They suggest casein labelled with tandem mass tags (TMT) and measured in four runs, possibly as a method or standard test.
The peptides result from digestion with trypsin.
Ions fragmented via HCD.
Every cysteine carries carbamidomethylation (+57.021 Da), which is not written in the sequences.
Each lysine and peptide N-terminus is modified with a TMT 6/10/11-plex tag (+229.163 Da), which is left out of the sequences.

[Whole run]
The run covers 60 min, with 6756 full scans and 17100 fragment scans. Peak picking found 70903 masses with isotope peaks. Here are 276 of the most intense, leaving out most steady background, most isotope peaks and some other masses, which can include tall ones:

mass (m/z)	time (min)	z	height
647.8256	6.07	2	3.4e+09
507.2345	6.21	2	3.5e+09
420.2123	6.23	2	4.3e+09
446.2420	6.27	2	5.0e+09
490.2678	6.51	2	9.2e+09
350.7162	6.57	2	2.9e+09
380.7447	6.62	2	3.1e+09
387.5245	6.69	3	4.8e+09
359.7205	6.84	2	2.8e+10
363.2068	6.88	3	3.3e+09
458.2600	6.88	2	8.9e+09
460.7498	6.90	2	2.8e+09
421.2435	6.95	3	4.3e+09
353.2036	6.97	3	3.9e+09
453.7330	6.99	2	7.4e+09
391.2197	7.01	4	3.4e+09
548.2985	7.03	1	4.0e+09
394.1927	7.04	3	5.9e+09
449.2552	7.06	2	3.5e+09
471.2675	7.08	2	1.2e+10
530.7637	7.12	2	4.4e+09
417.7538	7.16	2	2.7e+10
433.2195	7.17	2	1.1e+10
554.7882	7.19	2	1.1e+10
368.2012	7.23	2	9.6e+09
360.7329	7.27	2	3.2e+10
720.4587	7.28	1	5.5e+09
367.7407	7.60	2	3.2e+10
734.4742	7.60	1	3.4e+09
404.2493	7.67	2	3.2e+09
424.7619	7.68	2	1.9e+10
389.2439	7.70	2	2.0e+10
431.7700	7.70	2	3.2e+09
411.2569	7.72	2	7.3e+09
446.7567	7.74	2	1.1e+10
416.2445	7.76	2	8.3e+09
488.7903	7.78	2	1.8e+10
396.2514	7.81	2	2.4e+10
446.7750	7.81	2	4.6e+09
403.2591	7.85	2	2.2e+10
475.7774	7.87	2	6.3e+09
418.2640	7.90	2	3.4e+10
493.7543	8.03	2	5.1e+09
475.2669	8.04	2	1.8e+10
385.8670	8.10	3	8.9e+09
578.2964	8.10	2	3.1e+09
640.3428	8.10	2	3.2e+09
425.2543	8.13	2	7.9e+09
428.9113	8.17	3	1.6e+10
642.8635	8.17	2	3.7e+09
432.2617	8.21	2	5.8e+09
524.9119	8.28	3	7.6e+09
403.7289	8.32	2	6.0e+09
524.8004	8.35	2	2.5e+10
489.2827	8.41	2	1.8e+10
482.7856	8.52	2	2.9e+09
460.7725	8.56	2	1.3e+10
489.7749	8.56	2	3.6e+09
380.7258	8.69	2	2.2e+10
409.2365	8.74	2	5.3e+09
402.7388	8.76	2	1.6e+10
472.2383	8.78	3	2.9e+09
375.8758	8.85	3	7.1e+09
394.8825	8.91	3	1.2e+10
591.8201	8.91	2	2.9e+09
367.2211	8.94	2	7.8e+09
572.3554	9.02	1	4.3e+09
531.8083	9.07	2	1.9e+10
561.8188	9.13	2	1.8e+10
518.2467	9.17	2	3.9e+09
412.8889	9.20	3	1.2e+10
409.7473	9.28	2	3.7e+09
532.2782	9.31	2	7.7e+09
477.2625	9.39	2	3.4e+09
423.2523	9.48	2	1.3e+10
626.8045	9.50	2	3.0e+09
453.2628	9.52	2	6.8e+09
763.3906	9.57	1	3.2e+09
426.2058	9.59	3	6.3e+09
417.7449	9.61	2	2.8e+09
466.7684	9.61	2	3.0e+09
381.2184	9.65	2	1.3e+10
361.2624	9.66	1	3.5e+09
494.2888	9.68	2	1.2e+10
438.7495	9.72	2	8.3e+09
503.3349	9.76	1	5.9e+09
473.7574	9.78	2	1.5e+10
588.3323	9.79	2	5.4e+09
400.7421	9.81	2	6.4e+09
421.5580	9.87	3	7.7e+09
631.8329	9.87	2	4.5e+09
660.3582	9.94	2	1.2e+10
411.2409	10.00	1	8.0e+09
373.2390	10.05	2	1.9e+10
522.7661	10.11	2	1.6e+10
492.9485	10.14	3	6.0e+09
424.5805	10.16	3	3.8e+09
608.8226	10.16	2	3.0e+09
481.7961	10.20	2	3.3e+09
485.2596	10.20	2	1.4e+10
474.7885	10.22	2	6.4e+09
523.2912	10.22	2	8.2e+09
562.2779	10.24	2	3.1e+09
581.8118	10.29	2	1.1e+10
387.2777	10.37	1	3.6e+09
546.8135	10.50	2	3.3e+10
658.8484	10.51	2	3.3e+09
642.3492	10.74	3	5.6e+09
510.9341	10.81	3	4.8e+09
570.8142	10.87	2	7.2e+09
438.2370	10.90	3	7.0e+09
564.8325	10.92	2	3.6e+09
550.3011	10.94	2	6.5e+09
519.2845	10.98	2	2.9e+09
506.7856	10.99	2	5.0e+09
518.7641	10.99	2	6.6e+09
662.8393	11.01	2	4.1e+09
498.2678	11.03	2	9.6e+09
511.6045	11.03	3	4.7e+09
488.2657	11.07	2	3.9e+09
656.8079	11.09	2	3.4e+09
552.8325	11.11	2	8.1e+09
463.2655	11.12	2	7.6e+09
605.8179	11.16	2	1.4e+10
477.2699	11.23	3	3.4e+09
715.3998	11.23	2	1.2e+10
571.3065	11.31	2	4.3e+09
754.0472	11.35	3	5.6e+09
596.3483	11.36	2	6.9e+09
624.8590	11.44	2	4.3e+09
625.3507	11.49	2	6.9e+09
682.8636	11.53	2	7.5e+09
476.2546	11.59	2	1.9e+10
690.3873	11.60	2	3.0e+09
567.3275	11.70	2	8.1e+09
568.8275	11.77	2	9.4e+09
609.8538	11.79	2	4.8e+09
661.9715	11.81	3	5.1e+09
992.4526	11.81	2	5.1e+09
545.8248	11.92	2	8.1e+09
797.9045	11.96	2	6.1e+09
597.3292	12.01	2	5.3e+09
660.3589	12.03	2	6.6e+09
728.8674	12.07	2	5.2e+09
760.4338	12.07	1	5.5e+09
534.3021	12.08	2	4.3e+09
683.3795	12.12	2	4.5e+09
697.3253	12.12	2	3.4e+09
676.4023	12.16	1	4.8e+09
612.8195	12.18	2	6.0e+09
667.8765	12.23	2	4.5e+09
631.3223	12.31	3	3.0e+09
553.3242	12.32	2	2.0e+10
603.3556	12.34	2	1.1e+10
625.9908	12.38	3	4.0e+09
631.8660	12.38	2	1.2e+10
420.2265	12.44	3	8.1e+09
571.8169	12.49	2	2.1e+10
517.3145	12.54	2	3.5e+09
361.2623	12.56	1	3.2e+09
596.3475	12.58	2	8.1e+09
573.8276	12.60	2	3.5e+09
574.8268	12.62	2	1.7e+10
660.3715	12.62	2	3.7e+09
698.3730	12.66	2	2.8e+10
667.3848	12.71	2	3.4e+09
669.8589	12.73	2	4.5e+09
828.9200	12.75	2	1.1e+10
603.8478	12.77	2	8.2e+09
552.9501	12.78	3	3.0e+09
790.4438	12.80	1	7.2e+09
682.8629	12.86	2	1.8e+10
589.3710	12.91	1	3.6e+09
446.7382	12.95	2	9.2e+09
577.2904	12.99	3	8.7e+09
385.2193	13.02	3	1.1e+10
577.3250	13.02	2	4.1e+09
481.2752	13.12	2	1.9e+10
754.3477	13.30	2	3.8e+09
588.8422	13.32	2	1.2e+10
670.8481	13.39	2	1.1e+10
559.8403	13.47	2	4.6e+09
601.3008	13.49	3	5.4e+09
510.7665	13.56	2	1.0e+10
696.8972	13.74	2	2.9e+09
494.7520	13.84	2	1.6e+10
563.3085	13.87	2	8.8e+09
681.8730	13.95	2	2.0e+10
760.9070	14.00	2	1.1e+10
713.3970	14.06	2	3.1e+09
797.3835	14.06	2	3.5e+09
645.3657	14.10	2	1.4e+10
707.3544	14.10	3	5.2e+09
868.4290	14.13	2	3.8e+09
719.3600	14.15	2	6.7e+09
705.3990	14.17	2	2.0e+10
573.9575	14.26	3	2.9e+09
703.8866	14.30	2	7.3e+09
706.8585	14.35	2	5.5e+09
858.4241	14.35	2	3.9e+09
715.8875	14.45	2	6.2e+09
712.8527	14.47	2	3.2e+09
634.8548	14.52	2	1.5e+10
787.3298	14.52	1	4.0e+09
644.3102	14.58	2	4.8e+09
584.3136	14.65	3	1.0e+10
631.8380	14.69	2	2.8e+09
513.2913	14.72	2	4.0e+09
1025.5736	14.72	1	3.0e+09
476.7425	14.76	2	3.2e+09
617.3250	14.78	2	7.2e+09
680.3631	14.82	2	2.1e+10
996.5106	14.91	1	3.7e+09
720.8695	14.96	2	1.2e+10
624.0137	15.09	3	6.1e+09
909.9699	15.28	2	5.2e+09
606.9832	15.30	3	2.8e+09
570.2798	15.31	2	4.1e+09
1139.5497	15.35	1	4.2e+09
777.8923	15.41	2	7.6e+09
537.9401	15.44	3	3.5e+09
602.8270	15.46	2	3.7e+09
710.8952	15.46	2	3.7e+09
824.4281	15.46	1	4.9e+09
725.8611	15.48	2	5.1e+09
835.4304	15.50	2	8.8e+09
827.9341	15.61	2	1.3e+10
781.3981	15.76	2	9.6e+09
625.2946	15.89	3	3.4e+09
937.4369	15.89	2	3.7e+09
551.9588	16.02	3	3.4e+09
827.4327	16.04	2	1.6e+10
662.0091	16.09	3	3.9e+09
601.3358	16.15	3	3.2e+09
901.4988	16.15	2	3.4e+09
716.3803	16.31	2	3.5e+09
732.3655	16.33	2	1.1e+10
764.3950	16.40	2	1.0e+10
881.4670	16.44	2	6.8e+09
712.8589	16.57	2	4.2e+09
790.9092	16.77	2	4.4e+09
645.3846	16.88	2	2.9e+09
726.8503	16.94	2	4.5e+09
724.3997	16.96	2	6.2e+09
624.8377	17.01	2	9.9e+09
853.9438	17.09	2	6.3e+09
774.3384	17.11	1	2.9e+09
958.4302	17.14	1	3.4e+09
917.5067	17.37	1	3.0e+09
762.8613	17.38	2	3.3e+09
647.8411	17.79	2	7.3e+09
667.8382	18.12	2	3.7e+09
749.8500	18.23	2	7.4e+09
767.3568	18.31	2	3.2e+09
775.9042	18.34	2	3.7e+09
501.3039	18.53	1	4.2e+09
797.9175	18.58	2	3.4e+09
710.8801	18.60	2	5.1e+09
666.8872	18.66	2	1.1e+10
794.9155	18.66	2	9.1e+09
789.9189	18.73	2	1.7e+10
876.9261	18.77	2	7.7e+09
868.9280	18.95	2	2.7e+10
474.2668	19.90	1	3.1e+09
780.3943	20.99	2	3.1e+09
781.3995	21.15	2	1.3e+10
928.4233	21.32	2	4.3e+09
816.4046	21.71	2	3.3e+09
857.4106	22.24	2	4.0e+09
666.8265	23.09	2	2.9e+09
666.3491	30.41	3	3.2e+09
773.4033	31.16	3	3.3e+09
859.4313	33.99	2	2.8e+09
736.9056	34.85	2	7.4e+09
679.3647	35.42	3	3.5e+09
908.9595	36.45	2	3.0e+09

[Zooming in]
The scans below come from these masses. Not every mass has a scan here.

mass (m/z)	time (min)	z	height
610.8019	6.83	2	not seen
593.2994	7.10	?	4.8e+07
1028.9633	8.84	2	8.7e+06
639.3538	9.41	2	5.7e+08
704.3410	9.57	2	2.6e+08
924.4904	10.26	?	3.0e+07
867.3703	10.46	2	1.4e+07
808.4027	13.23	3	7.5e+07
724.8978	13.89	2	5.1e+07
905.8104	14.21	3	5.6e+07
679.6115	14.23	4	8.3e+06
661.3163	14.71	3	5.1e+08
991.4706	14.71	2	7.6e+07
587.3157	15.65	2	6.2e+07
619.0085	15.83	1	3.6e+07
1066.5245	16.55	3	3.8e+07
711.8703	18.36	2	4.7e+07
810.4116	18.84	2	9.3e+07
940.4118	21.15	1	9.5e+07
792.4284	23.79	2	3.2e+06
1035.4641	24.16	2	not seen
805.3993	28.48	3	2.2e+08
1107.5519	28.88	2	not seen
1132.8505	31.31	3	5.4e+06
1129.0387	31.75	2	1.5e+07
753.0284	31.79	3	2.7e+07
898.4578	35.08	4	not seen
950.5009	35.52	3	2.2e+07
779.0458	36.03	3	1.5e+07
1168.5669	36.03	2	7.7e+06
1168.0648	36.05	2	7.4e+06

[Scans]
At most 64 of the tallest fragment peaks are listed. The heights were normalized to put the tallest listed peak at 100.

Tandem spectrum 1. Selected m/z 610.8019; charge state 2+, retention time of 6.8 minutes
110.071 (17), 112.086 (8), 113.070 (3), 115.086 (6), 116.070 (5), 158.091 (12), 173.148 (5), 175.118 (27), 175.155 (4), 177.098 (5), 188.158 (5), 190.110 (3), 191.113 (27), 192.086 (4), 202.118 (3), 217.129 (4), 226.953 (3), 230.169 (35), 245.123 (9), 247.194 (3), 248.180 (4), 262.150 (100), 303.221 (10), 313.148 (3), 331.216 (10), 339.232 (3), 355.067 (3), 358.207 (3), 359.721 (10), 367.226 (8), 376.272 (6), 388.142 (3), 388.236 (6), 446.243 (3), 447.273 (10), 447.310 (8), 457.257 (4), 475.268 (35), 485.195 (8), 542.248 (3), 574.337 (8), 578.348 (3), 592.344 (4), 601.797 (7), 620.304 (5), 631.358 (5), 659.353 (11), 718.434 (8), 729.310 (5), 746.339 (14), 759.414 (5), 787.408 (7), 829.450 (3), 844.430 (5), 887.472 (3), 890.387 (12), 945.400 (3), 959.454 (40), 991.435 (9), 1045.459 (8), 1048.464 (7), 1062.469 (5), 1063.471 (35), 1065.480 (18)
Top candidate: TGSPSQGDSR
Posterior probability: 99%
Peak identities:
175.118 → y1
262.150 → y2
746.339 → y7
890.387 → y9
331.216 → b1
388.236 → b2
475.268 → b3
659.353 → b5
787.408 → b6
844.430 → b7
959.454 → b8
158.091 → y1-NH3
245.123 → y2-NH3
729.310 → y7-NH3
457.257 → b3-H2O
303.221 → a1
447.273 → a3
631.358 → a5
759.414 → a6
601.797 → parent-H2O(2+)
313.148 → int(PSQ)
388.142 → int(SQGD)
485.195 → int(PSQGD)
112.086 → imm R-NH3
230.169 → tag ion

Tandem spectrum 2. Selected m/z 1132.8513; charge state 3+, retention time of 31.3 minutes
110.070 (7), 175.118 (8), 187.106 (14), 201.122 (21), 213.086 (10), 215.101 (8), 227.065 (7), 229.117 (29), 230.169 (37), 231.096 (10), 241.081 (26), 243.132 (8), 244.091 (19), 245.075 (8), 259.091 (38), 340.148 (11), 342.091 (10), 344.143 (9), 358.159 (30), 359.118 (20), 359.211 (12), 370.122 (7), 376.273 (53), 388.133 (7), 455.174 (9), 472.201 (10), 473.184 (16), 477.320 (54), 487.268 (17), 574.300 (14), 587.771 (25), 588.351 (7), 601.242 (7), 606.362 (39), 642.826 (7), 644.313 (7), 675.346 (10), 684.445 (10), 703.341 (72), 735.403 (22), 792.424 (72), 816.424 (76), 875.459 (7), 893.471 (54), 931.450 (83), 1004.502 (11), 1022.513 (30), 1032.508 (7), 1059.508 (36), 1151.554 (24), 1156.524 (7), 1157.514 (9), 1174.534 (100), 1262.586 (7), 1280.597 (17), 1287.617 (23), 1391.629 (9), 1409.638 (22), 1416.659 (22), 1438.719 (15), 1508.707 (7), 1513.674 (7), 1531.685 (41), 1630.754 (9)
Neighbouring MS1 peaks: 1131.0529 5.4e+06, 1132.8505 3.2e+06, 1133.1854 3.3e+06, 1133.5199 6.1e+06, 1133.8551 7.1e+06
Top candidate: EQSELDQDLEDVEEVEEEETGEETK
Posterior probability: 99%
Peak identities:
376.273 → y1
477.320 → y2
606.362 → y3
735.403 → y4
792.424 → y5
893.471 → y6
1022.513 → y7
1151.554 → y8
1280.597 → y9
1409.638 → y10
1508.707 → y11
359.211 → b1
487.268 → b2
574.300 → b3
703.341 → b4
816.424 → b5
931.450 → b6
1059.508 → b7
1174.534 → b8
1287.617 → b9
1416.659 → b10
1531.685 → b11
1630.754 → b12
588.351 → y3-H2O
875.459 → y6-H2O
1004.502 → y7-H2O
1262.586 → y9-H2O
1391.629 → y10-H2O
1156.524 → b8-H2O
1157.514 → b8-NH3
1513.674 → b11-H2O
675.346 → a4
187.106 → int(DV-CO)
201.122 → int(LD-CO)
213.086 → int(ET-H2O)
215.101 → int(DV)
227.065 → int(ED-H2O)
229.117 → int(LD)
231.096 → int(ET)
241.081 → int(EE-H2O)
243.132 → int(EL)
244.091 → int(DQ)
245.075 → int(ED)
259.091 → int(EE)
340.148 → int(ELD-H2O)
344.143 → int(EDV)
358.159 → int(ELD)
359.118 → int(DQD)
370.122 → int(EEE-H2O)
388.133 → int(EEE)
472.201 → int(LDQD)
473.184 → int(DLED)
230.169 → tag ion

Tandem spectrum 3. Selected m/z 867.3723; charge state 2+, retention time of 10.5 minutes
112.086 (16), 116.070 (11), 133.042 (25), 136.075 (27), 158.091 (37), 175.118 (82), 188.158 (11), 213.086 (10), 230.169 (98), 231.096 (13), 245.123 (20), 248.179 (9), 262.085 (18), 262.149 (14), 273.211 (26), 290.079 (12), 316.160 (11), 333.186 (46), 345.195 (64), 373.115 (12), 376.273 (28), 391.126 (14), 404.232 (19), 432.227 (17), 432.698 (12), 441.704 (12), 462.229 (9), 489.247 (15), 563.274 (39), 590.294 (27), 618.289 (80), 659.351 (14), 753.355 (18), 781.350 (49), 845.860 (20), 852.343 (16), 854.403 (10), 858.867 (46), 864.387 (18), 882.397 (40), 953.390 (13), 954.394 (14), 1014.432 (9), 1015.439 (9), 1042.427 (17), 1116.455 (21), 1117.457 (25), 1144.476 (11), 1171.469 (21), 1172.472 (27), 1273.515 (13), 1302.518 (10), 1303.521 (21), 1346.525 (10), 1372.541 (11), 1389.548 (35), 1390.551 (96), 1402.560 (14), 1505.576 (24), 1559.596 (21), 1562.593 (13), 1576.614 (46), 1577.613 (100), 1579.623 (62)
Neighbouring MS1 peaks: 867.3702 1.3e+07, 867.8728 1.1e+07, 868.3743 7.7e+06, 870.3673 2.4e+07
Top candidate: DSGEYTCETEASR
Posterior probability: 99%
Peak identities:
175.118 → y1
262.149 → y2
333.186 → y3
462.229 → y4
563.274 → y5
852.343 → y7
953.390 → y8
1116.455 → y9
1302.518 → y11
1389.548 → y12
345.195 → b1
432.227 → b2
489.247 → b3
618.289 → b4
781.350 → b5
882.397 → b6
1042.427 → b7
1171.469 → b8
158.091 → y1-NH3
245.123 → y2-NH3
316.160 → y3-NH3
864.387 → b6-H2O
404.232 → a2
590.294 → a4
753.355 → a5
854.403 → a6
1014.432 → a7
213.086 → int(ET-H2O)
231.096 → int(ET)
262.085 → int(TC)
290.079 → int(CE)
373.115 → int(TCE-H2O)
391.126 → int(TCE)
112.086 → imm R-NH3
133.042 → imm C(cam)
136.075 → imm Y
230.169 → tag ion
954.394 → y8 iso1
1015.439 → a7 iso1
1117.457 → y9 iso1
1172.472 → b8 iso1

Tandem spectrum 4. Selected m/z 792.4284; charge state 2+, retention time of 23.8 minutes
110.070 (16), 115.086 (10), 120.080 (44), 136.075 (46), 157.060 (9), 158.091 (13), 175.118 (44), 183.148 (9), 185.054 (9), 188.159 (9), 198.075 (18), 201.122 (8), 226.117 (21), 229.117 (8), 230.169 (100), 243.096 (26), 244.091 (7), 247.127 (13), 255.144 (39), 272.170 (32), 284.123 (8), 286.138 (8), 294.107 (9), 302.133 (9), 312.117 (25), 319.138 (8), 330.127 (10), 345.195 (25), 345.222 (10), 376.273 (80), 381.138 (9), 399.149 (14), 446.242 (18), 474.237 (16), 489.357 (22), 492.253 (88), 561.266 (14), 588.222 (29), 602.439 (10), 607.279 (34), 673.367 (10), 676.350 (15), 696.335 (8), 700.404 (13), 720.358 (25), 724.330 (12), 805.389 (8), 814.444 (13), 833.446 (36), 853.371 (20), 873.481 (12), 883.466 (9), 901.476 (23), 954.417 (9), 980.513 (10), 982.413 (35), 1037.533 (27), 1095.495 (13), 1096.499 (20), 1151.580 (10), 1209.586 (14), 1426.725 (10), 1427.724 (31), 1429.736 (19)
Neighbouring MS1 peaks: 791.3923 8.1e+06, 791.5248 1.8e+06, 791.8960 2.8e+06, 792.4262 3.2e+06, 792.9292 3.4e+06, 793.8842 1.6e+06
Top candidate: DESYEELLK
Posterior probability: 99%
Peak identities:
376.273 → y1
489.357 → y2
602.439 → y3
345.195 → b1
474.237 → b2
561.266 → b3
724.330 → b4
853.371 → b5
982.413 → b6
1095.495 → b7
446.242 → a2
696.335 → a4
954.417 → a6
136.075 → imm Y
230.169 → tag ion

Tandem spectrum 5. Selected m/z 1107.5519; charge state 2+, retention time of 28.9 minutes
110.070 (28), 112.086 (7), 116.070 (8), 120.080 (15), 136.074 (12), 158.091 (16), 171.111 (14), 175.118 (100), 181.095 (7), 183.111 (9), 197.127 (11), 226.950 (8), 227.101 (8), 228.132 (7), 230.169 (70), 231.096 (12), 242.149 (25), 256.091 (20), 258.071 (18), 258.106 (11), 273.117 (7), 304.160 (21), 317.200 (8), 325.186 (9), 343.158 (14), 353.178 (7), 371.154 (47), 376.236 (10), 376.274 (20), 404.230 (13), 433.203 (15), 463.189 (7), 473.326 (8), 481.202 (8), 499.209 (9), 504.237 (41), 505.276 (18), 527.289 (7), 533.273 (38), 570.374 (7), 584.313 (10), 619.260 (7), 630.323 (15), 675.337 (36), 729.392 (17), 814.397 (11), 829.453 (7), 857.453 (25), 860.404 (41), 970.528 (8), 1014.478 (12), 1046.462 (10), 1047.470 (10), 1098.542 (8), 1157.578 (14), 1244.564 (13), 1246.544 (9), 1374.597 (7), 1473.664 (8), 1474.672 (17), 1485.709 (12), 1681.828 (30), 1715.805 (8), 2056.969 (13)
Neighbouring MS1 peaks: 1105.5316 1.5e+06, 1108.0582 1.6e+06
Top candidate: SSEPVQLTEAETEYFVR
Posterior probability: 99%
Peak identities:
175.118 → y1
584.313 → y4
814.397 → y6
1014.478 → y8
1244.564 → y10
1485.709 → y12
1681.828 → y14
317.200 → b1
404.230 → b2
533.273 → b3
630.323 → b4
729.392 → b5
857.453 → b6
970.528 → b7
158.091 → y1-NH3
376.236 → a2
505.276 → a3
829.453 → a6
1098.542 → parent-H2O(2+)
325.186 → int(PVQ)
112.086 → imm R-NH3
120.080 → imm F
136.074 → imm Y
230.169 → tag ion

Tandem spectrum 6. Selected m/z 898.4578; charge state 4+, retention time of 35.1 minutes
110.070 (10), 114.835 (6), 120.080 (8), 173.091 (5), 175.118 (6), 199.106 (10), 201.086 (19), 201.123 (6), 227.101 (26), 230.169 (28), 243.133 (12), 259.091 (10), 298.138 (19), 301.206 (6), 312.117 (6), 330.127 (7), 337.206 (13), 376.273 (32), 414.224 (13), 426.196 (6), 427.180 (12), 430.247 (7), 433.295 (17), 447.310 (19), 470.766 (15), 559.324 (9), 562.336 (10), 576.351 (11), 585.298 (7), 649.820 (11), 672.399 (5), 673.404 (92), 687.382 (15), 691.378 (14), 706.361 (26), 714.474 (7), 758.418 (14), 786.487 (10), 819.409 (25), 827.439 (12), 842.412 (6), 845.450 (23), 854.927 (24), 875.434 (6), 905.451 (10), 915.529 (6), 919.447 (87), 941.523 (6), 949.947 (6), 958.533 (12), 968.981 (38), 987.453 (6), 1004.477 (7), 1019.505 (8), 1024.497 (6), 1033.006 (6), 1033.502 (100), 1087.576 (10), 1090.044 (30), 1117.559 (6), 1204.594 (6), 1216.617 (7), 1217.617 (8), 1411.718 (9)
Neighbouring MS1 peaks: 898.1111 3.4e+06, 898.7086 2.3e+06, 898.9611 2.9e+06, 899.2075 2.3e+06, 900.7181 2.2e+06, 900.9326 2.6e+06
Top candidate: AELPEREDELPEAEVELPEAEAELPEAK
Posterior probability: 99%
Peak identities:
376.273 → y1
447.310 → y2
576.351 → y3
673.404 → y4
337.206 → y4(2+)
786.487 → y5
915.529 → y6
301.206 → b1
430.247 → b2
585.298 → b8(2+)
649.820 → b9(2+)
1411.718 → b10
706.361 → b10(2+)
819.409 → b12(2+)
854.927 → b13(2+)
919.447 → b14(2+)
968.981 → b15(2+)
1033.502 → b16(2+)
1090.044 → b17(2+)
559.324 → y3-NH3
1024.497 → b16-H2O(2+)
173.091 → int(EA-CO)
199.106 → int(PE-CO)
201.086 → int(EA)
227.101 → int(PE)
243.133 → int(EL)
298.138 → int(PEA)
312.117 → int(EAE-H2O)
330.127 → int(EAE)
427.180 → int(PEAE)
230.169 → tag ion

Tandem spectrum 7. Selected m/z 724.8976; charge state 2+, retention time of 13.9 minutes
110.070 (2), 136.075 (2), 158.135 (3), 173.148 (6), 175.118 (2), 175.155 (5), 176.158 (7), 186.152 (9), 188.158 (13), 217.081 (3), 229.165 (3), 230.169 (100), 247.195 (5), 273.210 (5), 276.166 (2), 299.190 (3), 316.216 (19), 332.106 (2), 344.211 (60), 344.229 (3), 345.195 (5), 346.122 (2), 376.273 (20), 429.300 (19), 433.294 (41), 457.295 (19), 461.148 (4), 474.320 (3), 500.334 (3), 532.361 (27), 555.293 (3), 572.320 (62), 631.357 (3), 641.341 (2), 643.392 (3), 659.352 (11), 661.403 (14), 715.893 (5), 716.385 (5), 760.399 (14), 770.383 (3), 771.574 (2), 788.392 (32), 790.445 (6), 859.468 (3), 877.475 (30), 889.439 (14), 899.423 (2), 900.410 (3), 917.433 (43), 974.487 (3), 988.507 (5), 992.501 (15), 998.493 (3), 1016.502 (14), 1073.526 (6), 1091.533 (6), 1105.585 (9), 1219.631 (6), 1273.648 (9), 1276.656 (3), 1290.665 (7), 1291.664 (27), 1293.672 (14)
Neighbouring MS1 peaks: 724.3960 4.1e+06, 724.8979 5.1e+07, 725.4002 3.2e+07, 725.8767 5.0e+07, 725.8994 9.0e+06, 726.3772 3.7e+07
Top candidate: NIDSEEVGK
Posterior probability: 99%
Peak identities:
376.273 → y1
433.294 → y2
532.361 → y3
661.403 → y4
790.445 → y5
877.475 → y6
992.501 → y7
1105.585 → y8
344.211 → b1
457.295 → b2
572.320 → b3
659.352 → b4
788.392 → b5
917.433 → b6
1016.502 → b7
1073.526 → b8
643.392 → y4-H2O
859.468 → y6-H2O
974.487 → y7-H2O
555.293 → b3-NH3
641.341 → b4-H2O
770.383 → b5-H2O
899.423 → b6-H2O
900.410 → b6-NH3
998.493 → b7-H2O
316.216 → a1
429.300 → a2
631.357 → a4
760.399 → a5
889.439 → a6
988.507 → a7
715.893 → parent-H2O(2+)
716.385 → parent-NH3(2+)
217.081 → int(SE)
332.106 → int(DSE)
346.122 → int(SEE)
461.148 → int(DSEE)
230.169 → tag ion

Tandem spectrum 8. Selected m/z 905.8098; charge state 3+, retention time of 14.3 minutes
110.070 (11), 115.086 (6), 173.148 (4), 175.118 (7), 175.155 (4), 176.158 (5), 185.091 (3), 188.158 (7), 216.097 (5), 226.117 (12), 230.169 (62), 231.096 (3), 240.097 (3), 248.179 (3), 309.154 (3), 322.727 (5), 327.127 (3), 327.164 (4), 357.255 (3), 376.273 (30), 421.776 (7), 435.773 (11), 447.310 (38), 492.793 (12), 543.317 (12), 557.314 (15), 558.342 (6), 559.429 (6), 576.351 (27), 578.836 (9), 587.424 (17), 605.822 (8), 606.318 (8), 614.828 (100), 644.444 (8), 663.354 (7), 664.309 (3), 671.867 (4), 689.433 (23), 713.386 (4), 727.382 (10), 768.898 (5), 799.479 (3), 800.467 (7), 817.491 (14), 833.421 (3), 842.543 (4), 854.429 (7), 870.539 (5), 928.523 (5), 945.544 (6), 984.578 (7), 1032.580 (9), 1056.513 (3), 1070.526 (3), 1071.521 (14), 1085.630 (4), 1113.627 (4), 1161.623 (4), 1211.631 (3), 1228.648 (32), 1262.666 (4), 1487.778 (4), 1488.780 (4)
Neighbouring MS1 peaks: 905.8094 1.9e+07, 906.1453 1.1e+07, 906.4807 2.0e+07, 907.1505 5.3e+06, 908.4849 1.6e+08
Top candidate: KGPENEDPQTESQQLEAK
Posterior probability: 99%
Peak identities:
376.273 → y1
447.310 → y2
576.351 → y3
689.433 → y4
817.491 → y5
945.544 → y6
1032.580 → y7
1161.623 → y8
1262.666 → y9
1487.778 → y11
587.424 → b1
644.444 → b2
322.727 → b2(2+)
870.539 → b4
435.773 → b4(2+)
984.578 → b5
492.793 → b5(2+)
1113.627 → b6
557.314 → b6(2+)
1228.648 → b7
614.828 → b7(2+)
663.354 → b8(2+)
727.382 → b9(2+)
558.342 → y3-H2O
799.479 → y5-H2O
800.467 → y5-NH3
928.523 → y6-NH3
1211.631 → b7-NH3
605.822 → b7-H2O(2+)
606.318 → b7-NH3(2+)
768.898 → b10-H2O(2+)
833.421 → b11-H2O(2+)
559.429 → a1
842.543 → a4
1085.630 → a6
216.097 → int(SQ)
226.117 → int(PQ)
231.096 → int(TE)
309.154 → int(PQT-H2O)
327.164 → int(PQT)
230.169 → tag ion
1488.780 → y11 iso1

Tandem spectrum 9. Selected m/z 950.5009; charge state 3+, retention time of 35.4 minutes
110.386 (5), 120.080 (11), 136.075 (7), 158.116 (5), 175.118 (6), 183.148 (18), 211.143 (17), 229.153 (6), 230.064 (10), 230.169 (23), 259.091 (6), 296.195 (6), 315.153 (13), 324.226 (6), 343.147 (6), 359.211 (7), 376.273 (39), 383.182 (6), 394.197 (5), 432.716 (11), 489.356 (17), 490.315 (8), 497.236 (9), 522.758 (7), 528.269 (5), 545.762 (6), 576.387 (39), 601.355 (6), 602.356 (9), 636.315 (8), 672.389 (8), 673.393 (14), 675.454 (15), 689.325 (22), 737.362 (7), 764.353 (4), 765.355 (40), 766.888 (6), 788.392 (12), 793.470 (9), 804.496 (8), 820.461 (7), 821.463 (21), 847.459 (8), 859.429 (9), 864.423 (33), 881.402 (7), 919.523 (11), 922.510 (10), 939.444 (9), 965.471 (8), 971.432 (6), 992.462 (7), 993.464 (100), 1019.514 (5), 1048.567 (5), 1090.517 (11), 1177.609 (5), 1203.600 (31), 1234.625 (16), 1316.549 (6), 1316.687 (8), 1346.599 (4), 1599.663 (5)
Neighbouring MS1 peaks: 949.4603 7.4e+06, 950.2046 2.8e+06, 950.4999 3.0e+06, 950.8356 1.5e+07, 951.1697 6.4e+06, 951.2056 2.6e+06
Top candidate: EYNEVEPIILSVGEEDEVSIK
Posterior probability: 99%
Peak identities:
376.273 → y1
489.356 → y2
576.387 → y3
675.454 → y4
804.496 → y5
919.523 → y6
1048.567 → y7
1177.609 → y8
1234.625 → y9
359.211 → b1
636.315 → b3
765.355 → b4
864.423 → b5
993.464 → b6
1090.517 → b7
1203.600 → b8
1316.687 → b9
737.362 → a4
965.471 → a6
183.148 → int(PI-CO)
211.143 → int(PI)
259.091 → int(EE)
324.226 → int(PII)
136.075 → imm Y
230.169 → tag ion

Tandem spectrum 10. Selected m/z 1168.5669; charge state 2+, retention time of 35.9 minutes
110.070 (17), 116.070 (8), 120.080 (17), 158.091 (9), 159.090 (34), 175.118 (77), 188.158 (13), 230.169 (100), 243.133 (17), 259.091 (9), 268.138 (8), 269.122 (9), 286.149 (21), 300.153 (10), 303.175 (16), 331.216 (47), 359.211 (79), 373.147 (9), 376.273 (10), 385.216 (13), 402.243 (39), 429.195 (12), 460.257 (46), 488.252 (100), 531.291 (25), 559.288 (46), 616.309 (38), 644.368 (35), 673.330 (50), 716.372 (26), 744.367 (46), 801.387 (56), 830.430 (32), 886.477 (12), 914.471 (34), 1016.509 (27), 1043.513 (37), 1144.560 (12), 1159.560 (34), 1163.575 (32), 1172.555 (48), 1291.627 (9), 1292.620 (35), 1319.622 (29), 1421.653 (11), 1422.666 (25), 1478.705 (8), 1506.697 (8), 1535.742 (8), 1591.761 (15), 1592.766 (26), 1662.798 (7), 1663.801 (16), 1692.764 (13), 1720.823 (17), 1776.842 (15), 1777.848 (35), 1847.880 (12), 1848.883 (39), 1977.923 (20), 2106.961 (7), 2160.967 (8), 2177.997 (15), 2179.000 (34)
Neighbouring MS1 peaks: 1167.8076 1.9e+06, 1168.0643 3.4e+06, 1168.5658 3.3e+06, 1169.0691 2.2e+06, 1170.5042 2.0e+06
Top candidate: EEAGGAGLEEFWGELEVQR picked at isotope +1
Posterior probability: 99%
Peak identities:
175.118 → y1
303.175 → y2
402.243 → y3
644.368 → y5
830.430 → y7
1016.509 → y8
1163.575 → y9
1292.620 → y10
1421.653 → y11
1591.761 → y13
1662.798 → y14
1776.842 → y16
1847.880 → y17
359.211 → b1
488.252 → b2
559.288 → b3
616.309 → b4
673.330 → b5
744.367 → b6
801.387 → b7
914.471 → b8
1043.513 → b9
1172.555 → b10
1319.622 → b11
158.091 → y1-NH3
286.149 → y2-NH3
385.216 → y3-NH3
331.216 → a1
460.257 → a2
716.372 → a6
886.477 → a8
1144.560 → a10
1291.627 → a11
1159.560 → parent-NH3(2+)
243.133 → int(LE)
259.091 → int(EE)
300.153 → int(GLE)
373.147 → int(WGE)
429.195 → int(GLEE)
120.080 → imm F
159.090 → imm W
230.169 → tag ion
1422.666 → y11 iso1
1592.766 → y13 iso1
1663.801 → y14 iso1
1777.848 → y16 iso1
1848.883 → y17 iso1

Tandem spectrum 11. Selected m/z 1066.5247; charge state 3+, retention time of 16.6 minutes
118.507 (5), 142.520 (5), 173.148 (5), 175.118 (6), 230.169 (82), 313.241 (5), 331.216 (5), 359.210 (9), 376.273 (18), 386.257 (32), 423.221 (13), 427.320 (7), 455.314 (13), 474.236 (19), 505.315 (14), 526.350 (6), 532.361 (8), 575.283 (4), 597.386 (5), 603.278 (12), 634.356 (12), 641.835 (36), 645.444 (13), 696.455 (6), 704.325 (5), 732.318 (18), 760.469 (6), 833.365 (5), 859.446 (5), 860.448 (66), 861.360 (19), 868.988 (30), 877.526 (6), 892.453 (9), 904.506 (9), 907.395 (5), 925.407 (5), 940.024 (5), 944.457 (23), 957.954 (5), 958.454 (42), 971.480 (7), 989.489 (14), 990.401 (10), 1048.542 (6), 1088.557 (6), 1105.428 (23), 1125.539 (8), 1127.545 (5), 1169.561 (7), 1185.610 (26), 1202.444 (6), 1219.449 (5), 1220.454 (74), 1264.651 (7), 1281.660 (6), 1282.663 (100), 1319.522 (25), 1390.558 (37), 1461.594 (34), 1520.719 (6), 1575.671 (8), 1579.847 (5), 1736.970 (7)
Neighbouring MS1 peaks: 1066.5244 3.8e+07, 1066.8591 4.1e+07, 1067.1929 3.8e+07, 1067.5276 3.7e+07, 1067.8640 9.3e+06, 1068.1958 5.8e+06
Top candidate: EDEEEEDDVAAPKPPVEPEEEK
Posterior probability: 99%
Peak identities:
376.273 → y1
505.315 → y2
634.356 → y3
860.448 → y5
989.489 → y6
1088.557 → y7
1185.610 → y8
1282.663 → y9
641.835 → y9(2+)
1736.970 → y11
868.988 → y11(2+)
904.506 → y12(2+)
940.024 → y13(2+)
359.210 → b1
474.236 → b2
603.278 → b3
732.318 → b4
861.360 → b5
990.401 → b6
1105.428 → b7
1220.454 → b8
1319.522 → b9
1390.558 → b10
1461.594 → b11
958.454 → b13(2+)
1169.561 → b17(2+)
971.480 → y6-H2O
1264.651 → y9-H2O
1202.444 → b8-H2O
331.216 → a1
575.283 → a3
704.325 → a4
833.365 → a5
423.221 → int(PPVE)
427.320 → int(PK-CO)
455.314 → int(PK)
526.350 → int(APK)
597.386 → int(AAPK)
877.526 → int(PKPPVE)
230.169 → tag ion

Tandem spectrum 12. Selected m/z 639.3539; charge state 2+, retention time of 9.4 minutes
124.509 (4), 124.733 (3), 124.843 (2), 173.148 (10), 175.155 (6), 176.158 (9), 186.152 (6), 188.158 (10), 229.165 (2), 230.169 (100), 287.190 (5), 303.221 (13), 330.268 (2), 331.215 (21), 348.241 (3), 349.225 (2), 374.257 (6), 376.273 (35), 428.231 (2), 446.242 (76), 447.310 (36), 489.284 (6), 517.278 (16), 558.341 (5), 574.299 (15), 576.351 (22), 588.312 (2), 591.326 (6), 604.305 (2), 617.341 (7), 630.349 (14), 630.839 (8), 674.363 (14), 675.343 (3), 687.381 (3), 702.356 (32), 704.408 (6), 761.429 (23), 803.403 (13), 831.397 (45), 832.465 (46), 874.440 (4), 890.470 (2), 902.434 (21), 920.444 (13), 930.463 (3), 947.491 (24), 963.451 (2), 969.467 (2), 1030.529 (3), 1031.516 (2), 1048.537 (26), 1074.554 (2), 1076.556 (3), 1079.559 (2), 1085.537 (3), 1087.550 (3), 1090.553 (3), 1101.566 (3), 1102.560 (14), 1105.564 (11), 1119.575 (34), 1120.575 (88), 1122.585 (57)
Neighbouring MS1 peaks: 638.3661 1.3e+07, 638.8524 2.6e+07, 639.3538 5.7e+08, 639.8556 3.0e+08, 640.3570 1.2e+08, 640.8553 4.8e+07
Top candidate: TDAGQEAK
Posterior probability: 99%
Peak identities:
376.273 → y1
447.310 → y2
576.351 → y3
704.408 → y4
761.429 → y5
832.465 → y6
947.491 → y7
331.215 → b1
446.242 → b2
517.278 → b3
574.299 → b4
702.356 → b5
831.397 → b6
902.434 → b7
558.341 → y3-H2O
687.381 → y4-NH3
930.463 → y7-NH3
428.231 → b2-H2O
303.221 → a1
489.284 → a3
674.363 → a5
803.403 → a6
874.440 → a7
630.349 → parent-H2O(2+)
630.839 → parent-NH3(2+)
230.169 → tag ion

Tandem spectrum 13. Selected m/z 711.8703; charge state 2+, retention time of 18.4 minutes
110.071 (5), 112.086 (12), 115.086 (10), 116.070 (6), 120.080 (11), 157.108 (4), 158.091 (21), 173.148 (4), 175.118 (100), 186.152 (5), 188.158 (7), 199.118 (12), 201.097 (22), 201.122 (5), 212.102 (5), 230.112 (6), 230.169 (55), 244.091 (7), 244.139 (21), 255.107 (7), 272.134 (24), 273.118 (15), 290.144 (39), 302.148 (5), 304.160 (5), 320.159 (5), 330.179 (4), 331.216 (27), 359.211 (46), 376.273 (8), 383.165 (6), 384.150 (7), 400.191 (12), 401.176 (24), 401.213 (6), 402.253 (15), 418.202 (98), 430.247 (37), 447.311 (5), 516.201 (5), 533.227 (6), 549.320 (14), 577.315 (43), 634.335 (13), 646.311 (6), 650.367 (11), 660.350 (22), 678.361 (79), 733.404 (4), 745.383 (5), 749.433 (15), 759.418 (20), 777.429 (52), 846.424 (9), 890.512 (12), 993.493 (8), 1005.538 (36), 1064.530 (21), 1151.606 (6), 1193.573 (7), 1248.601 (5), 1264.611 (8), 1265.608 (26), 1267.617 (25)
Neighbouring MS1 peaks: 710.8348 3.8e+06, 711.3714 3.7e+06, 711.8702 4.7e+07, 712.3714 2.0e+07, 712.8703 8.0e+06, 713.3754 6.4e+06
Top candidate: EAFTVIDQN[Deamidated]R
Posterior probability: 98%
Peak identities:
175.118 → y1
290.144 → y2
418.202 → y3
533.227 → y4
646.311 → y5
745.383 → y6
846.424 → y7
993.493 → y8
1064.530 → y9
359.211 → b1
430.247 → b2
577.315 → b3
678.361 → b4
777.429 → b5
890.512 → b6
1005.538 → b7
157.108 → y1-H2O
158.091 → y1-NH3
272.134 → y2-H2O
273.118 → y2-NH3
400.191 → y3-H2O
401.176 → y3-NH3
516.201 → y4-NH3
660.350 → b4-H2O
759.418 → b5-H2O
331.216 → a1
402.253 → a2
549.320 → a3
650.367 → a4
749.433 → a5
201.122 → int(TV)
244.091 → int(DQ)
302.148 → int(AFT-H2O)
320.159 → int(AFT)
112.086 → imm R-NH3
120.080 → imm F
230.169 → tag ion

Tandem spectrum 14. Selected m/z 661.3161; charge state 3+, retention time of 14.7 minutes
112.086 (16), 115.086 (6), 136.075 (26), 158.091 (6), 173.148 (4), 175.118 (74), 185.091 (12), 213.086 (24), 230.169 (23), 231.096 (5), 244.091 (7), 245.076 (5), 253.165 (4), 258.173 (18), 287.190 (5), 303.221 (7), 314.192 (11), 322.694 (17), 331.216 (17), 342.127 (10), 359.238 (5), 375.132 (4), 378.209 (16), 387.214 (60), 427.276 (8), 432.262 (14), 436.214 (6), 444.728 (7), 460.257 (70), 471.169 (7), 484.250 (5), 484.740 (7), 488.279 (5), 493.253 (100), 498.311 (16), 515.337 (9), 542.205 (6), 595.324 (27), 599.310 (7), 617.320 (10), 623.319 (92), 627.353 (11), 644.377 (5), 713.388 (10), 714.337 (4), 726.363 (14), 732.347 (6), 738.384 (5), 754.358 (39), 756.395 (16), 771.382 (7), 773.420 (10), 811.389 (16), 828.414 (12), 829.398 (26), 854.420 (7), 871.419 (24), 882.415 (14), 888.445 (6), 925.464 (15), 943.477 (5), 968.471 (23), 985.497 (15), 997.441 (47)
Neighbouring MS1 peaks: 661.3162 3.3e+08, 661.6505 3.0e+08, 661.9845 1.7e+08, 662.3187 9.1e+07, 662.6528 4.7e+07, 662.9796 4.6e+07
Top candidate: TEYMQDPDEEALRR
Posterior probability: 99%
Peak identities:
175.118 → y1
515.337 → y4
258.173 → y4(2+)
644.377 → y5
322.694 → y5(2+)
773.420 → y6
387.214 → y6(2+)
888.445 → y7
444.728 → y7(2+)
985.497 → y8
493.253 → y8(2+)
331.216 → b1
460.257 → b2
623.319 → b3
754.358 → b4
882.415 → b5
997.441 → b6
158.091 → y1-NH3
314.192 → y2-NH3
427.276 → y3-NH3
498.311 → y4-NH3
627.353 → y5-NH3
756.395 → y6-NH3
378.209 → y6-H2O(2+)
871.419 → y7-NH3
436.214 → y7-NH3(2+)
968.471 → y8-NH3
484.250 → y8-H2O(2+)
484.740 → y8-NH3(2+)
303.221 → a1
432.262 → a2
595.324 → a3
726.363 → a4
854.420 → a5
185.091 → int(DP-CO)
213.086 → int(DP)
244.091 → int(QD)
245.076 → int(DE)
342.127 → int(PDE)
375.132 → int(MQD)
471.169 → int(PDEE)
542.205 → int(PDEEA)
112.086 → imm R-NH3
136.075 → imm Y
230.169 → tag ion

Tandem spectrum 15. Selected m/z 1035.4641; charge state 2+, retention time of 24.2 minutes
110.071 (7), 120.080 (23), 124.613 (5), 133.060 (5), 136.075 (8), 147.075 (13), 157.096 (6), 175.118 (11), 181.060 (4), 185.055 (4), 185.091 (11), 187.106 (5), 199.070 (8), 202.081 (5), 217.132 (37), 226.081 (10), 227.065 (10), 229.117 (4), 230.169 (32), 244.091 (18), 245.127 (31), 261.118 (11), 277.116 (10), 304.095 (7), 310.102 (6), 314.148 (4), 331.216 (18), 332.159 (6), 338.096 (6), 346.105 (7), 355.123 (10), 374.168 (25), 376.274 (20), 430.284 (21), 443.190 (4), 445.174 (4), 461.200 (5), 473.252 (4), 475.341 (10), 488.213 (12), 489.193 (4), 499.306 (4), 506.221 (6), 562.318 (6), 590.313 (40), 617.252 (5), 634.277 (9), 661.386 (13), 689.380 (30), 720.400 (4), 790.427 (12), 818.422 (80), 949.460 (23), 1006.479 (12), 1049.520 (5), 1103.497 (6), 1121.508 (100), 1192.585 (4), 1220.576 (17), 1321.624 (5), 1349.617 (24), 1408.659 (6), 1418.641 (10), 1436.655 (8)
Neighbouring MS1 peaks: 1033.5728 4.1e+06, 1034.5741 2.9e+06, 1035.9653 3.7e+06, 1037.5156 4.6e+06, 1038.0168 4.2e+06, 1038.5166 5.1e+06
Top candidate: TVCVEMGDVESPFENQ
Posterior probability: 99%
Peak identities:
147.075 → y1
261.118 → y2
634.277 → y5
331.216 → b1
430.284 → b2
590.313 → b3
689.380 → b4
818.422 → b5
949.460 → b6
1006.479 → b7
1121.508 → b8
1220.576 → b9
1349.617 → b10
1436.655 → b11
244.091 → y2-NH3
617.252 → y5-NH3
1103.497 → b8-H2O
1418.641 → b11-H2O
562.318 → a3
661.386 → a4
790.427 → a5
1192.585 → a9
1321.624 → a10
1408.659 → a11
157.096 → int(SP-CO)
185.091 → int(SP)
217.132 → int(PF-CO)
229.117 → int(VE)
245.127 → int(PF)
277.116 → int(FE)
304.095 → int(MGD)
314.148 → int(SPF-H2O)
332.159 → int(SPF)
374.168 → int(PFE)
461.200 → int(ESPF)
488.213 → int(VCVE)
120.080 → imm F
230.169 → tag ion

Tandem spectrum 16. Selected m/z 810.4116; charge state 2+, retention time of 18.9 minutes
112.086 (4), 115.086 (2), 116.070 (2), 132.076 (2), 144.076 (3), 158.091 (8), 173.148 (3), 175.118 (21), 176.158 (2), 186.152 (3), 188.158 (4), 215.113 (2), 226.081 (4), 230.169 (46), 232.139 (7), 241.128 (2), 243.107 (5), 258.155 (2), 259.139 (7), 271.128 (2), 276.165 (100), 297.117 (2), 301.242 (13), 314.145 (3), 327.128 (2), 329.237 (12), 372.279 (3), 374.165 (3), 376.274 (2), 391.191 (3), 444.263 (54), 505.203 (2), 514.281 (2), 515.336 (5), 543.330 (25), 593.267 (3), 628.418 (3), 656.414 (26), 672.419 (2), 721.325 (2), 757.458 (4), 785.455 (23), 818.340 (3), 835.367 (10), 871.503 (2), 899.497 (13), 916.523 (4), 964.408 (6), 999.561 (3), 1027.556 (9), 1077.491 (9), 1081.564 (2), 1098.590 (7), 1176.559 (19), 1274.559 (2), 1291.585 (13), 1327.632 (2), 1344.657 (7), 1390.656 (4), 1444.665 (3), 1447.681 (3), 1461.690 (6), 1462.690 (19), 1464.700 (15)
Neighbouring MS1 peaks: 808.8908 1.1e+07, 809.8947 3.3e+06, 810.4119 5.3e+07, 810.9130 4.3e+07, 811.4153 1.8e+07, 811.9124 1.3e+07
Top candidate: VDVLENQAMDTR
Posterior probability: 99%
Peak identities:
175.118 → y1
276.165 → y2
391.191 → y3
593.267 → y5
721.325 → y6
835.367 → y7
964.408 → y8
1077.491 → y9
1176.559 → y10
1291.585 → y11
329.237 → b1
444.263 → b2
543.330 → b3
656.414 → b4
785.455 → b5
899.497 → b6
1027.556 → b7
1098.590 → b8
1344.657 → b10
158.091 → y1-NH3
258.155 → y2-H2O
259.139 → y2-NH3
374.165 → y3-NH3
505.203 → y4-NH3
818.340 → y7-NH3
1274.559 → y11-NH3
1081.564 → b8-NH3
1327.632 → b10-NH3
301.242 → a1
515.336 → a3
628.418 → a4
757.458 → a5
871.503 → a6
999.561 → a7
215.113 → int(NQ-CO)
243.107 → int(NQ)
314.145 → int(NQA)
112.086 → imm R-NH3
230.169 → tag ion

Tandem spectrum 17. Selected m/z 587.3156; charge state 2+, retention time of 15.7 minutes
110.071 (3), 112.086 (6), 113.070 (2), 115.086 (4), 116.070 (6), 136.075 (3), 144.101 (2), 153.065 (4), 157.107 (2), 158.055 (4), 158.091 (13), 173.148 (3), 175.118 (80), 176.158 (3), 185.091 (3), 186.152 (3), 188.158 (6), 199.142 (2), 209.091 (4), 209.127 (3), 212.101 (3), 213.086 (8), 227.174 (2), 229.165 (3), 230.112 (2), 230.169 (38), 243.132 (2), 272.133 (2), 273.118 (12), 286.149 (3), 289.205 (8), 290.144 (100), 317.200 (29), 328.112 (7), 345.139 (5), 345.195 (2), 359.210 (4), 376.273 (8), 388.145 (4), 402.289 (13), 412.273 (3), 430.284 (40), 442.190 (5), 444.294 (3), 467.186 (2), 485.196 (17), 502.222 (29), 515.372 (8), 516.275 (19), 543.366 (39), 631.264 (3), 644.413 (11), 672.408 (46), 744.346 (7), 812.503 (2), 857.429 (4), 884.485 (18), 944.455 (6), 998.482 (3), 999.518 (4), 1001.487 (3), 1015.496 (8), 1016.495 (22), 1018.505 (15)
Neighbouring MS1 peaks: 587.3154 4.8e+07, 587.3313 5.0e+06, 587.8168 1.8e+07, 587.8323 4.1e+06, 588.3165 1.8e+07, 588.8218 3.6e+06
Top candidate: SLLEPDDR
Posterior probability: 99%
Peak identities:
175.118 → y1
290.144 → y2
502.222 → y4
631.264 → y5
744.346 → y6
857.429 → y7
317.200 → b1
430.284 → b2
543.366 → b3
672.408 → b4
884.485 → b6
999.518 → b7
157.107 → y1-H2O
158.091 → y1-NH3
272.133 → y2-H2O
273.118 → y2-NH3
388.145 → y3-NH3
485.196 → y4-NH3
412.273 → b2-H2O
289.205 → a1
402.289 → a2
515.372 → a3
644.413 → a4
185.091 → int(PD-CO)
213.086 → int(PD)
227.174 → int(LL)
243.132 → int(LE)
328.112 → int(PDD)
112.086 → imm R-NH3
230.169 → tag ion

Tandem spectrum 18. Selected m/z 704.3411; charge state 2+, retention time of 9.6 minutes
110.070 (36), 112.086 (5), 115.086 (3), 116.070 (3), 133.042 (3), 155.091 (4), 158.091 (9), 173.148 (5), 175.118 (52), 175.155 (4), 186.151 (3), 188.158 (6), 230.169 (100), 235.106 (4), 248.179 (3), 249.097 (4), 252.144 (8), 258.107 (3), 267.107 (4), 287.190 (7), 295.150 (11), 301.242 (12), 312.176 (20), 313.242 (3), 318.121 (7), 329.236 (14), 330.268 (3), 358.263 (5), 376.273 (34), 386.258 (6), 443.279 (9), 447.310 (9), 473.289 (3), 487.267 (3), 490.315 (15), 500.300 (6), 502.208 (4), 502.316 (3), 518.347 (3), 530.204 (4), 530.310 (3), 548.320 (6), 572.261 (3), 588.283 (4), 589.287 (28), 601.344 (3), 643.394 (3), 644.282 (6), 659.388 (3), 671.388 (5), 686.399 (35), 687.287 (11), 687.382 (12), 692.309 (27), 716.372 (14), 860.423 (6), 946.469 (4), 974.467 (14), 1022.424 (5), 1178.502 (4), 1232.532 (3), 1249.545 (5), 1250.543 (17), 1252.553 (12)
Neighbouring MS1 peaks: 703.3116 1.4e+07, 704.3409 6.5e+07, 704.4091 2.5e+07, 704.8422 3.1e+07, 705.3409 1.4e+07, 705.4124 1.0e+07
Top candidate: GVNTDSGNVCR
Posterior probability: 99%
Peak identities:
175.118 → y1
692.309 → y6
1022.424 → y9
287.190 → b1
386.258 → b2
500.300 → b3
601.344 → b4
716.372 → b5
860.423 → b7
974.467 → b8
158.091 → y1-NH3
318.121 → y2-NH3
358.263 → a2
946.469 → a8
112.086 → imm R-NH3
133.042 → imm C(cam)
230.169 → tag ion

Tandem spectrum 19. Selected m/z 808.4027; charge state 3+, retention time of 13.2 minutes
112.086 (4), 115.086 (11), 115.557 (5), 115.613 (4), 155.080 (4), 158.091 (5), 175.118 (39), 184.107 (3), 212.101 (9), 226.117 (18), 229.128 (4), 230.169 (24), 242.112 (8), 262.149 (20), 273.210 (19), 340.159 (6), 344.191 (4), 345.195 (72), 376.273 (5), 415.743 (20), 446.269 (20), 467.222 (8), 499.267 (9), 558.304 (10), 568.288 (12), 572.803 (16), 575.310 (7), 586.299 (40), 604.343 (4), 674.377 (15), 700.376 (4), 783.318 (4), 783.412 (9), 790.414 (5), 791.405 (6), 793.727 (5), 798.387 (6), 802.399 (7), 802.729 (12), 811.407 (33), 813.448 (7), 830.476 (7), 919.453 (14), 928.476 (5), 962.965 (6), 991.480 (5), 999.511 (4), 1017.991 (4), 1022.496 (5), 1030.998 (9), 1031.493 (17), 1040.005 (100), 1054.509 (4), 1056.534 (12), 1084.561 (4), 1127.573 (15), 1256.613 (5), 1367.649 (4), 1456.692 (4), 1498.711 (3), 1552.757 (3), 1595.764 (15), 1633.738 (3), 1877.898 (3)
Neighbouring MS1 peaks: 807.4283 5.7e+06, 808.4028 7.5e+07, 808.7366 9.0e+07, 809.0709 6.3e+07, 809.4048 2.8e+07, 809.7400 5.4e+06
Top candidate: DPGSPQPNQEAGADRVEGTLR
Posterior probability: 99%
Peak identities:
175.118 → y1
446.269 → y4
575.310 → y5
674.377 → y6
830.476 → y7
415.743 → y7(2+)
572.803 → y11(2+)
919.453 → y17(2+)
962.965 → y18(2+)
991.480 → y19(2+)
1040.005 → y20(2+)
345.195 → b1
499.267 → b3
586.299 → b4
811.407 → b6
1022.496 → b8
158.091 → y1-NH3
813.448 → y7-NH3
928.476 → y8-NH3
999.511 → y9-NH3
1056.534 → y10-NH3
1127.573 → y11-NH3
1256.613 → y12-NH3
1498.711 → y14-NH3
1595.764 → y15-NH3
798.387 → y15-NH3(2+)
1030.998 → y20-H2O(2+)
1031.493 → y20-NH3(2+)
568.288 → b4-H2O
558.304 → a4
783.412 → a6
802.399 → parent-H2O(3+)
802.729 → parent-NH3(3+)
155.080 → int(PG)
184.107 → int(PN-CO)
212.101 → int(PN)
226.117 → int(PQ)
242.112 → int(PGS)
340.159 → int(QPN)
467.222 → int(PGSPQ)
112.086 → imm R-NH3
230.169 → tag ion

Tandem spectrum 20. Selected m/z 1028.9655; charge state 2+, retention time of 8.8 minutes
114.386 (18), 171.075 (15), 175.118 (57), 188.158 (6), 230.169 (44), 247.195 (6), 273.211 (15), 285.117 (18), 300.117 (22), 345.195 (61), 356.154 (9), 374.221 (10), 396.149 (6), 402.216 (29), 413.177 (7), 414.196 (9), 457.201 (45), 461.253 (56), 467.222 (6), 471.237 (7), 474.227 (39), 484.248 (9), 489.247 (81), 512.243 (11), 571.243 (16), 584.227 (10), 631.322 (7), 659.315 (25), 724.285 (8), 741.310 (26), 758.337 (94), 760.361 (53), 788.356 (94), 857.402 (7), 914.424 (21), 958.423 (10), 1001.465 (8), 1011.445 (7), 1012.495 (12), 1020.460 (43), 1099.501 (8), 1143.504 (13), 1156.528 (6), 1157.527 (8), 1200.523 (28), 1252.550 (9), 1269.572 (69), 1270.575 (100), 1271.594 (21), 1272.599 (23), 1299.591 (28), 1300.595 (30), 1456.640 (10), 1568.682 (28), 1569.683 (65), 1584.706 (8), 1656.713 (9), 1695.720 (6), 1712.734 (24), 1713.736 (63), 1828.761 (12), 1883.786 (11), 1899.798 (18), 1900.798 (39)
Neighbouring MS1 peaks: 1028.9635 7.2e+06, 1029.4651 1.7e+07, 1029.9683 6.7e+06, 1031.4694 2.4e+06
Top candidate: DGSP[Oxidation]GEP[Oxidation]GANGVP[Oxidation]GNP[Oxidation]GER
Posterior probability: 75%
Peak identities:
175.118 → y1
474.227 → y4
758.337 → y7
857.402 → y8
914.424 → y9
1099.501 → y11
1156.528 → y12
1269.572 → y13
1568.682 → y16
1712.734 → y18
345.195 → b1
402.216 → b2
489.247 → b3
659.315 → b5
788.356 → b6
958.423 → b8
1143.504 → b10
1200.523 → b11
1299.591 → b12
457.201 → y4-NH3
571.243 → y5-NH3
741.310 → y7-NH3
1252.550 → y13-NH3
1695.720 → y18-NH3
471.237 → b3-H2O
1011.445 → b9-H2O
374.221 → a2
461.253 → a3
631.322 → a5
760.361 → a6
1271.594 → a12
1020.460 → parent-NH3(2+)
171.075 → int(P[Oxidation]G)
285.117 → int(P[Oxidation]GN)
300.117 → int(P[Oxidation]GE)
356.154 → int(P[Oxidation]GAN)
413.177 → int(P[Oxidation]GANG)
512.243 → int(P[Oxidation]GANGV)
584.227 → int(P[Oxidation]GNP[Oxidation]GE)
230.169 → tag ion
1157.527 → y12 iso1
1270.575 → y13 iso1
1272.599 → a12 iso1
1300.595 → b12 iso1

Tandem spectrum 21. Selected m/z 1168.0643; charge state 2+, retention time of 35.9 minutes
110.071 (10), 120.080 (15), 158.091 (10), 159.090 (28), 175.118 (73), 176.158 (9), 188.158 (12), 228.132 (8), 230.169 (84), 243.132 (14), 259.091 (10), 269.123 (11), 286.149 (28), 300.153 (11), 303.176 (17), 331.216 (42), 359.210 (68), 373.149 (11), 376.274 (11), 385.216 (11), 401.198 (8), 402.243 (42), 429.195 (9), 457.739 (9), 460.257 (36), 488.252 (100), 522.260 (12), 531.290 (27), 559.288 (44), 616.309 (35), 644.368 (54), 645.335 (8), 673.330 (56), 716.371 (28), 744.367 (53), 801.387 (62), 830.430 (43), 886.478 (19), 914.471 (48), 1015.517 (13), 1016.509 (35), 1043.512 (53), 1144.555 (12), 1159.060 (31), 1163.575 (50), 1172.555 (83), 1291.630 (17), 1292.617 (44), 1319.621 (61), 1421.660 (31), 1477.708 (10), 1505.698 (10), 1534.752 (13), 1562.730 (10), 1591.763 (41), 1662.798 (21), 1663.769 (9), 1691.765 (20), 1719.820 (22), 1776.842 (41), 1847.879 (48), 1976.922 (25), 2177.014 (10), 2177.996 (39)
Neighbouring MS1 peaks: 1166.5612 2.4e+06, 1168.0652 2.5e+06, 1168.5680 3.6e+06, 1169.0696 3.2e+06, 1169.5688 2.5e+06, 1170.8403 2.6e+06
Top candidate: EEAGGAGLEEFWGELEVQR
Posterior probability: 99%
Peak identities:
175.118 → y1
303.176 → y2
402.243 → y3
644.368 → y5
830.430 → y7
1016.509 → y8
1163.575 → y9
1292.617 → y10
1421.660 → y11
1534.752 → y12
1591.763 → y13
1662.798 → y14
1719.820 → y15
1776.842 → y16
1847.879 → y17
1976.922 → y18
359.210 → b1
488.252 → b2
559.288 → b3
616.309 → b4
673.330 → b5
744.367 → b6
801.387 → b7
914.471 → b8
1043.512 → b9
1172.555 → b10
1319.621 → b11
1505.698 → b12
1562.730 → b13
1691.765 → b14
158.091 → y1-NH3
286.149 → y2-NH3
385.216 → y3-NH3
331.216 → a1
460.257 → a2
645.335 → a5
716.371 → a6
886.478 → a8
1015.517 → a9
1144.555 → a10
1291.630 → a11
1477.708 → a12
1663.769 → a14
1159.060 → parent-H2O(2+)
228.132 → int(VQ)
243.132 → int(LE)
259.091 → int(EE)
300.153 → int(GLE)
373.149 → int(WGE)
429.195 → int(GLEE)
120.080 → imm F
159.090 → imm W
230.169 → tag ion

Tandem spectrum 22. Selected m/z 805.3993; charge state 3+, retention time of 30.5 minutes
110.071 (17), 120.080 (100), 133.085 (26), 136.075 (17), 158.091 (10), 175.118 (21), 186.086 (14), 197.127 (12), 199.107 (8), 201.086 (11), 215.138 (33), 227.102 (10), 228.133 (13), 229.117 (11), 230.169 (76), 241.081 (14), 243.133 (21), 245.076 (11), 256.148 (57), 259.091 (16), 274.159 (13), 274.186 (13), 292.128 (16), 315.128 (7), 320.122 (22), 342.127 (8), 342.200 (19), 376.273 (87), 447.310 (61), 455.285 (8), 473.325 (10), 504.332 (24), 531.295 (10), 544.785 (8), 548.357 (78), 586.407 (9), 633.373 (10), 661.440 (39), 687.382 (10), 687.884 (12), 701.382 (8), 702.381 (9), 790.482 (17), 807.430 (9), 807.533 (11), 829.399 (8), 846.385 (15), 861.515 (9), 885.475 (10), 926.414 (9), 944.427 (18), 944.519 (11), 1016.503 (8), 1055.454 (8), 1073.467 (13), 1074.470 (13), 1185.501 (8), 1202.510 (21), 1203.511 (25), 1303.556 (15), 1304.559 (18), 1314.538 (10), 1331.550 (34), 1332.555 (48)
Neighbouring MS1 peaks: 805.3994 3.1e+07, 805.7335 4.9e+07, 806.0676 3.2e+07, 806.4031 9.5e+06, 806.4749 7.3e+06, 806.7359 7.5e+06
Top candidate: unassigned

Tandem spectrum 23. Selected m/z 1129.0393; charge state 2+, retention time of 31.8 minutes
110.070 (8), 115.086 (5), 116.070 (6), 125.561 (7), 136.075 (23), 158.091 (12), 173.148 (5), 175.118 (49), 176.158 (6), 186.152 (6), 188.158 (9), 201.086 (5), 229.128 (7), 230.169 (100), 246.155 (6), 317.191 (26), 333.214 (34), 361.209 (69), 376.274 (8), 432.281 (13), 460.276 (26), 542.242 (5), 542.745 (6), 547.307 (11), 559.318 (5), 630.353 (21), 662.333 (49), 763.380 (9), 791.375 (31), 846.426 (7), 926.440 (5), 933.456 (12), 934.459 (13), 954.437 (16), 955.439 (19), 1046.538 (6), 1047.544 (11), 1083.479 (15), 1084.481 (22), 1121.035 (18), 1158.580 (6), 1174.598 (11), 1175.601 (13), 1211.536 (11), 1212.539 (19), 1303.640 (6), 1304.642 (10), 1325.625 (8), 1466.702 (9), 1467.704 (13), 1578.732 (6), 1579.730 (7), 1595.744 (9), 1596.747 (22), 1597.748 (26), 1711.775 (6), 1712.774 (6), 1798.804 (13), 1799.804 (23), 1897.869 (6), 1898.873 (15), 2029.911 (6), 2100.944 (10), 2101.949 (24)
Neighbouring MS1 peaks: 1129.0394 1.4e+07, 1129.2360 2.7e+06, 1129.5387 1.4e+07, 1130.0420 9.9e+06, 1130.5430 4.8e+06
Top candidate: MVSDEYEQLSSEALEAAR
Posterior probability: 99%
Peak identities:
175.118 → y1
246.155 → y2
317.191 → y3
559.318 → y5
630.353 → y6
846.426 → y8
933.456 → y9
1046.538 → y10
1174.598 → y11
1303.640 → y12
1466.702 → y13
1595.744 → y14
361.209 → b1
460.276 → b2
547.307 → b3
662.333 → b4
791.375 → b5
954.437 → b6
1083.479 → b7
1211.536 → b8
158.091 → y1-NH3
229.128 → y2-NH3
333.214 → a1
432.281 → a2
763.380 → a5
926.440 → a6
201.086 → int(EA)
136.075 → imm Y
230.169 → tag ion
934.459 → y9 iso1
955.439 → b6 iso1
1175.601 → y11 iso1
1304.642 → y12 iso1
1467.704 → y13 iso1

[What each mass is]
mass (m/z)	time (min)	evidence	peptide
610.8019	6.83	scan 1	TGSPSQGDSR
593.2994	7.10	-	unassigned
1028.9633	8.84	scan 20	DGSP[Oxidation]GEP[Oxidation]GANGVP[Oxidation]GNP[Oxidation]GER (uncertain)
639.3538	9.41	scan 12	TDAGQEAK
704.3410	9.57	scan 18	GVNTDSGNVCR
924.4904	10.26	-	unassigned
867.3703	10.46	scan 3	DSGEYTCETEASR
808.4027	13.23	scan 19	DPGSPQPNQEAGADRVEGTLR
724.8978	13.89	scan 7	NIDSEEVGK
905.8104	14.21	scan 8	KGPENEDPQTESQQLEAK
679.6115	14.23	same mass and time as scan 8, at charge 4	KGPENEDPQTESQQLEAK
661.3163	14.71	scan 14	TEYMQDPDEEALRR
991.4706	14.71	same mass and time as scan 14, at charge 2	TEYMQDPDEEALRR
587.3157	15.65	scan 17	SLLEPDDR
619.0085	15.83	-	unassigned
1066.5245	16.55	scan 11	EDEEEEDDVAAPKPPVEPEEEK
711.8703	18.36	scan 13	EAFTVIDQN[Deamidated]R
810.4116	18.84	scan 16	VDVLENQAMDTR
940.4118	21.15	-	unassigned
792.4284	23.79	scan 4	DESYEELLK
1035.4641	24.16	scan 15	TVCVEMGDVESPFENQ
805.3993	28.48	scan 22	unassigned
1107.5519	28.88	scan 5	SSEPVQLTEAETEYFVR
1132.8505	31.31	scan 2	EQSELDQDLEDVEEVEEEETGEETK
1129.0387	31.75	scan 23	MVSDEYEQLSSEALEAAR
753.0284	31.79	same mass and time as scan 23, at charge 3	MVSDEYEQLSSEALEAAR
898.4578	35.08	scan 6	AELPEREDELPEAEVELPEAEAELPEAK
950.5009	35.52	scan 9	EYNEVEPIILSVGEEDEVSIK
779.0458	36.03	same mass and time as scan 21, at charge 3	EEAGGAGLEEFWGELEVQR
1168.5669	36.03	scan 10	EEAGGAGLEEFWGELEVQR picked at isotope +1
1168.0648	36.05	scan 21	EEAGGAGLEEFWGELEVQR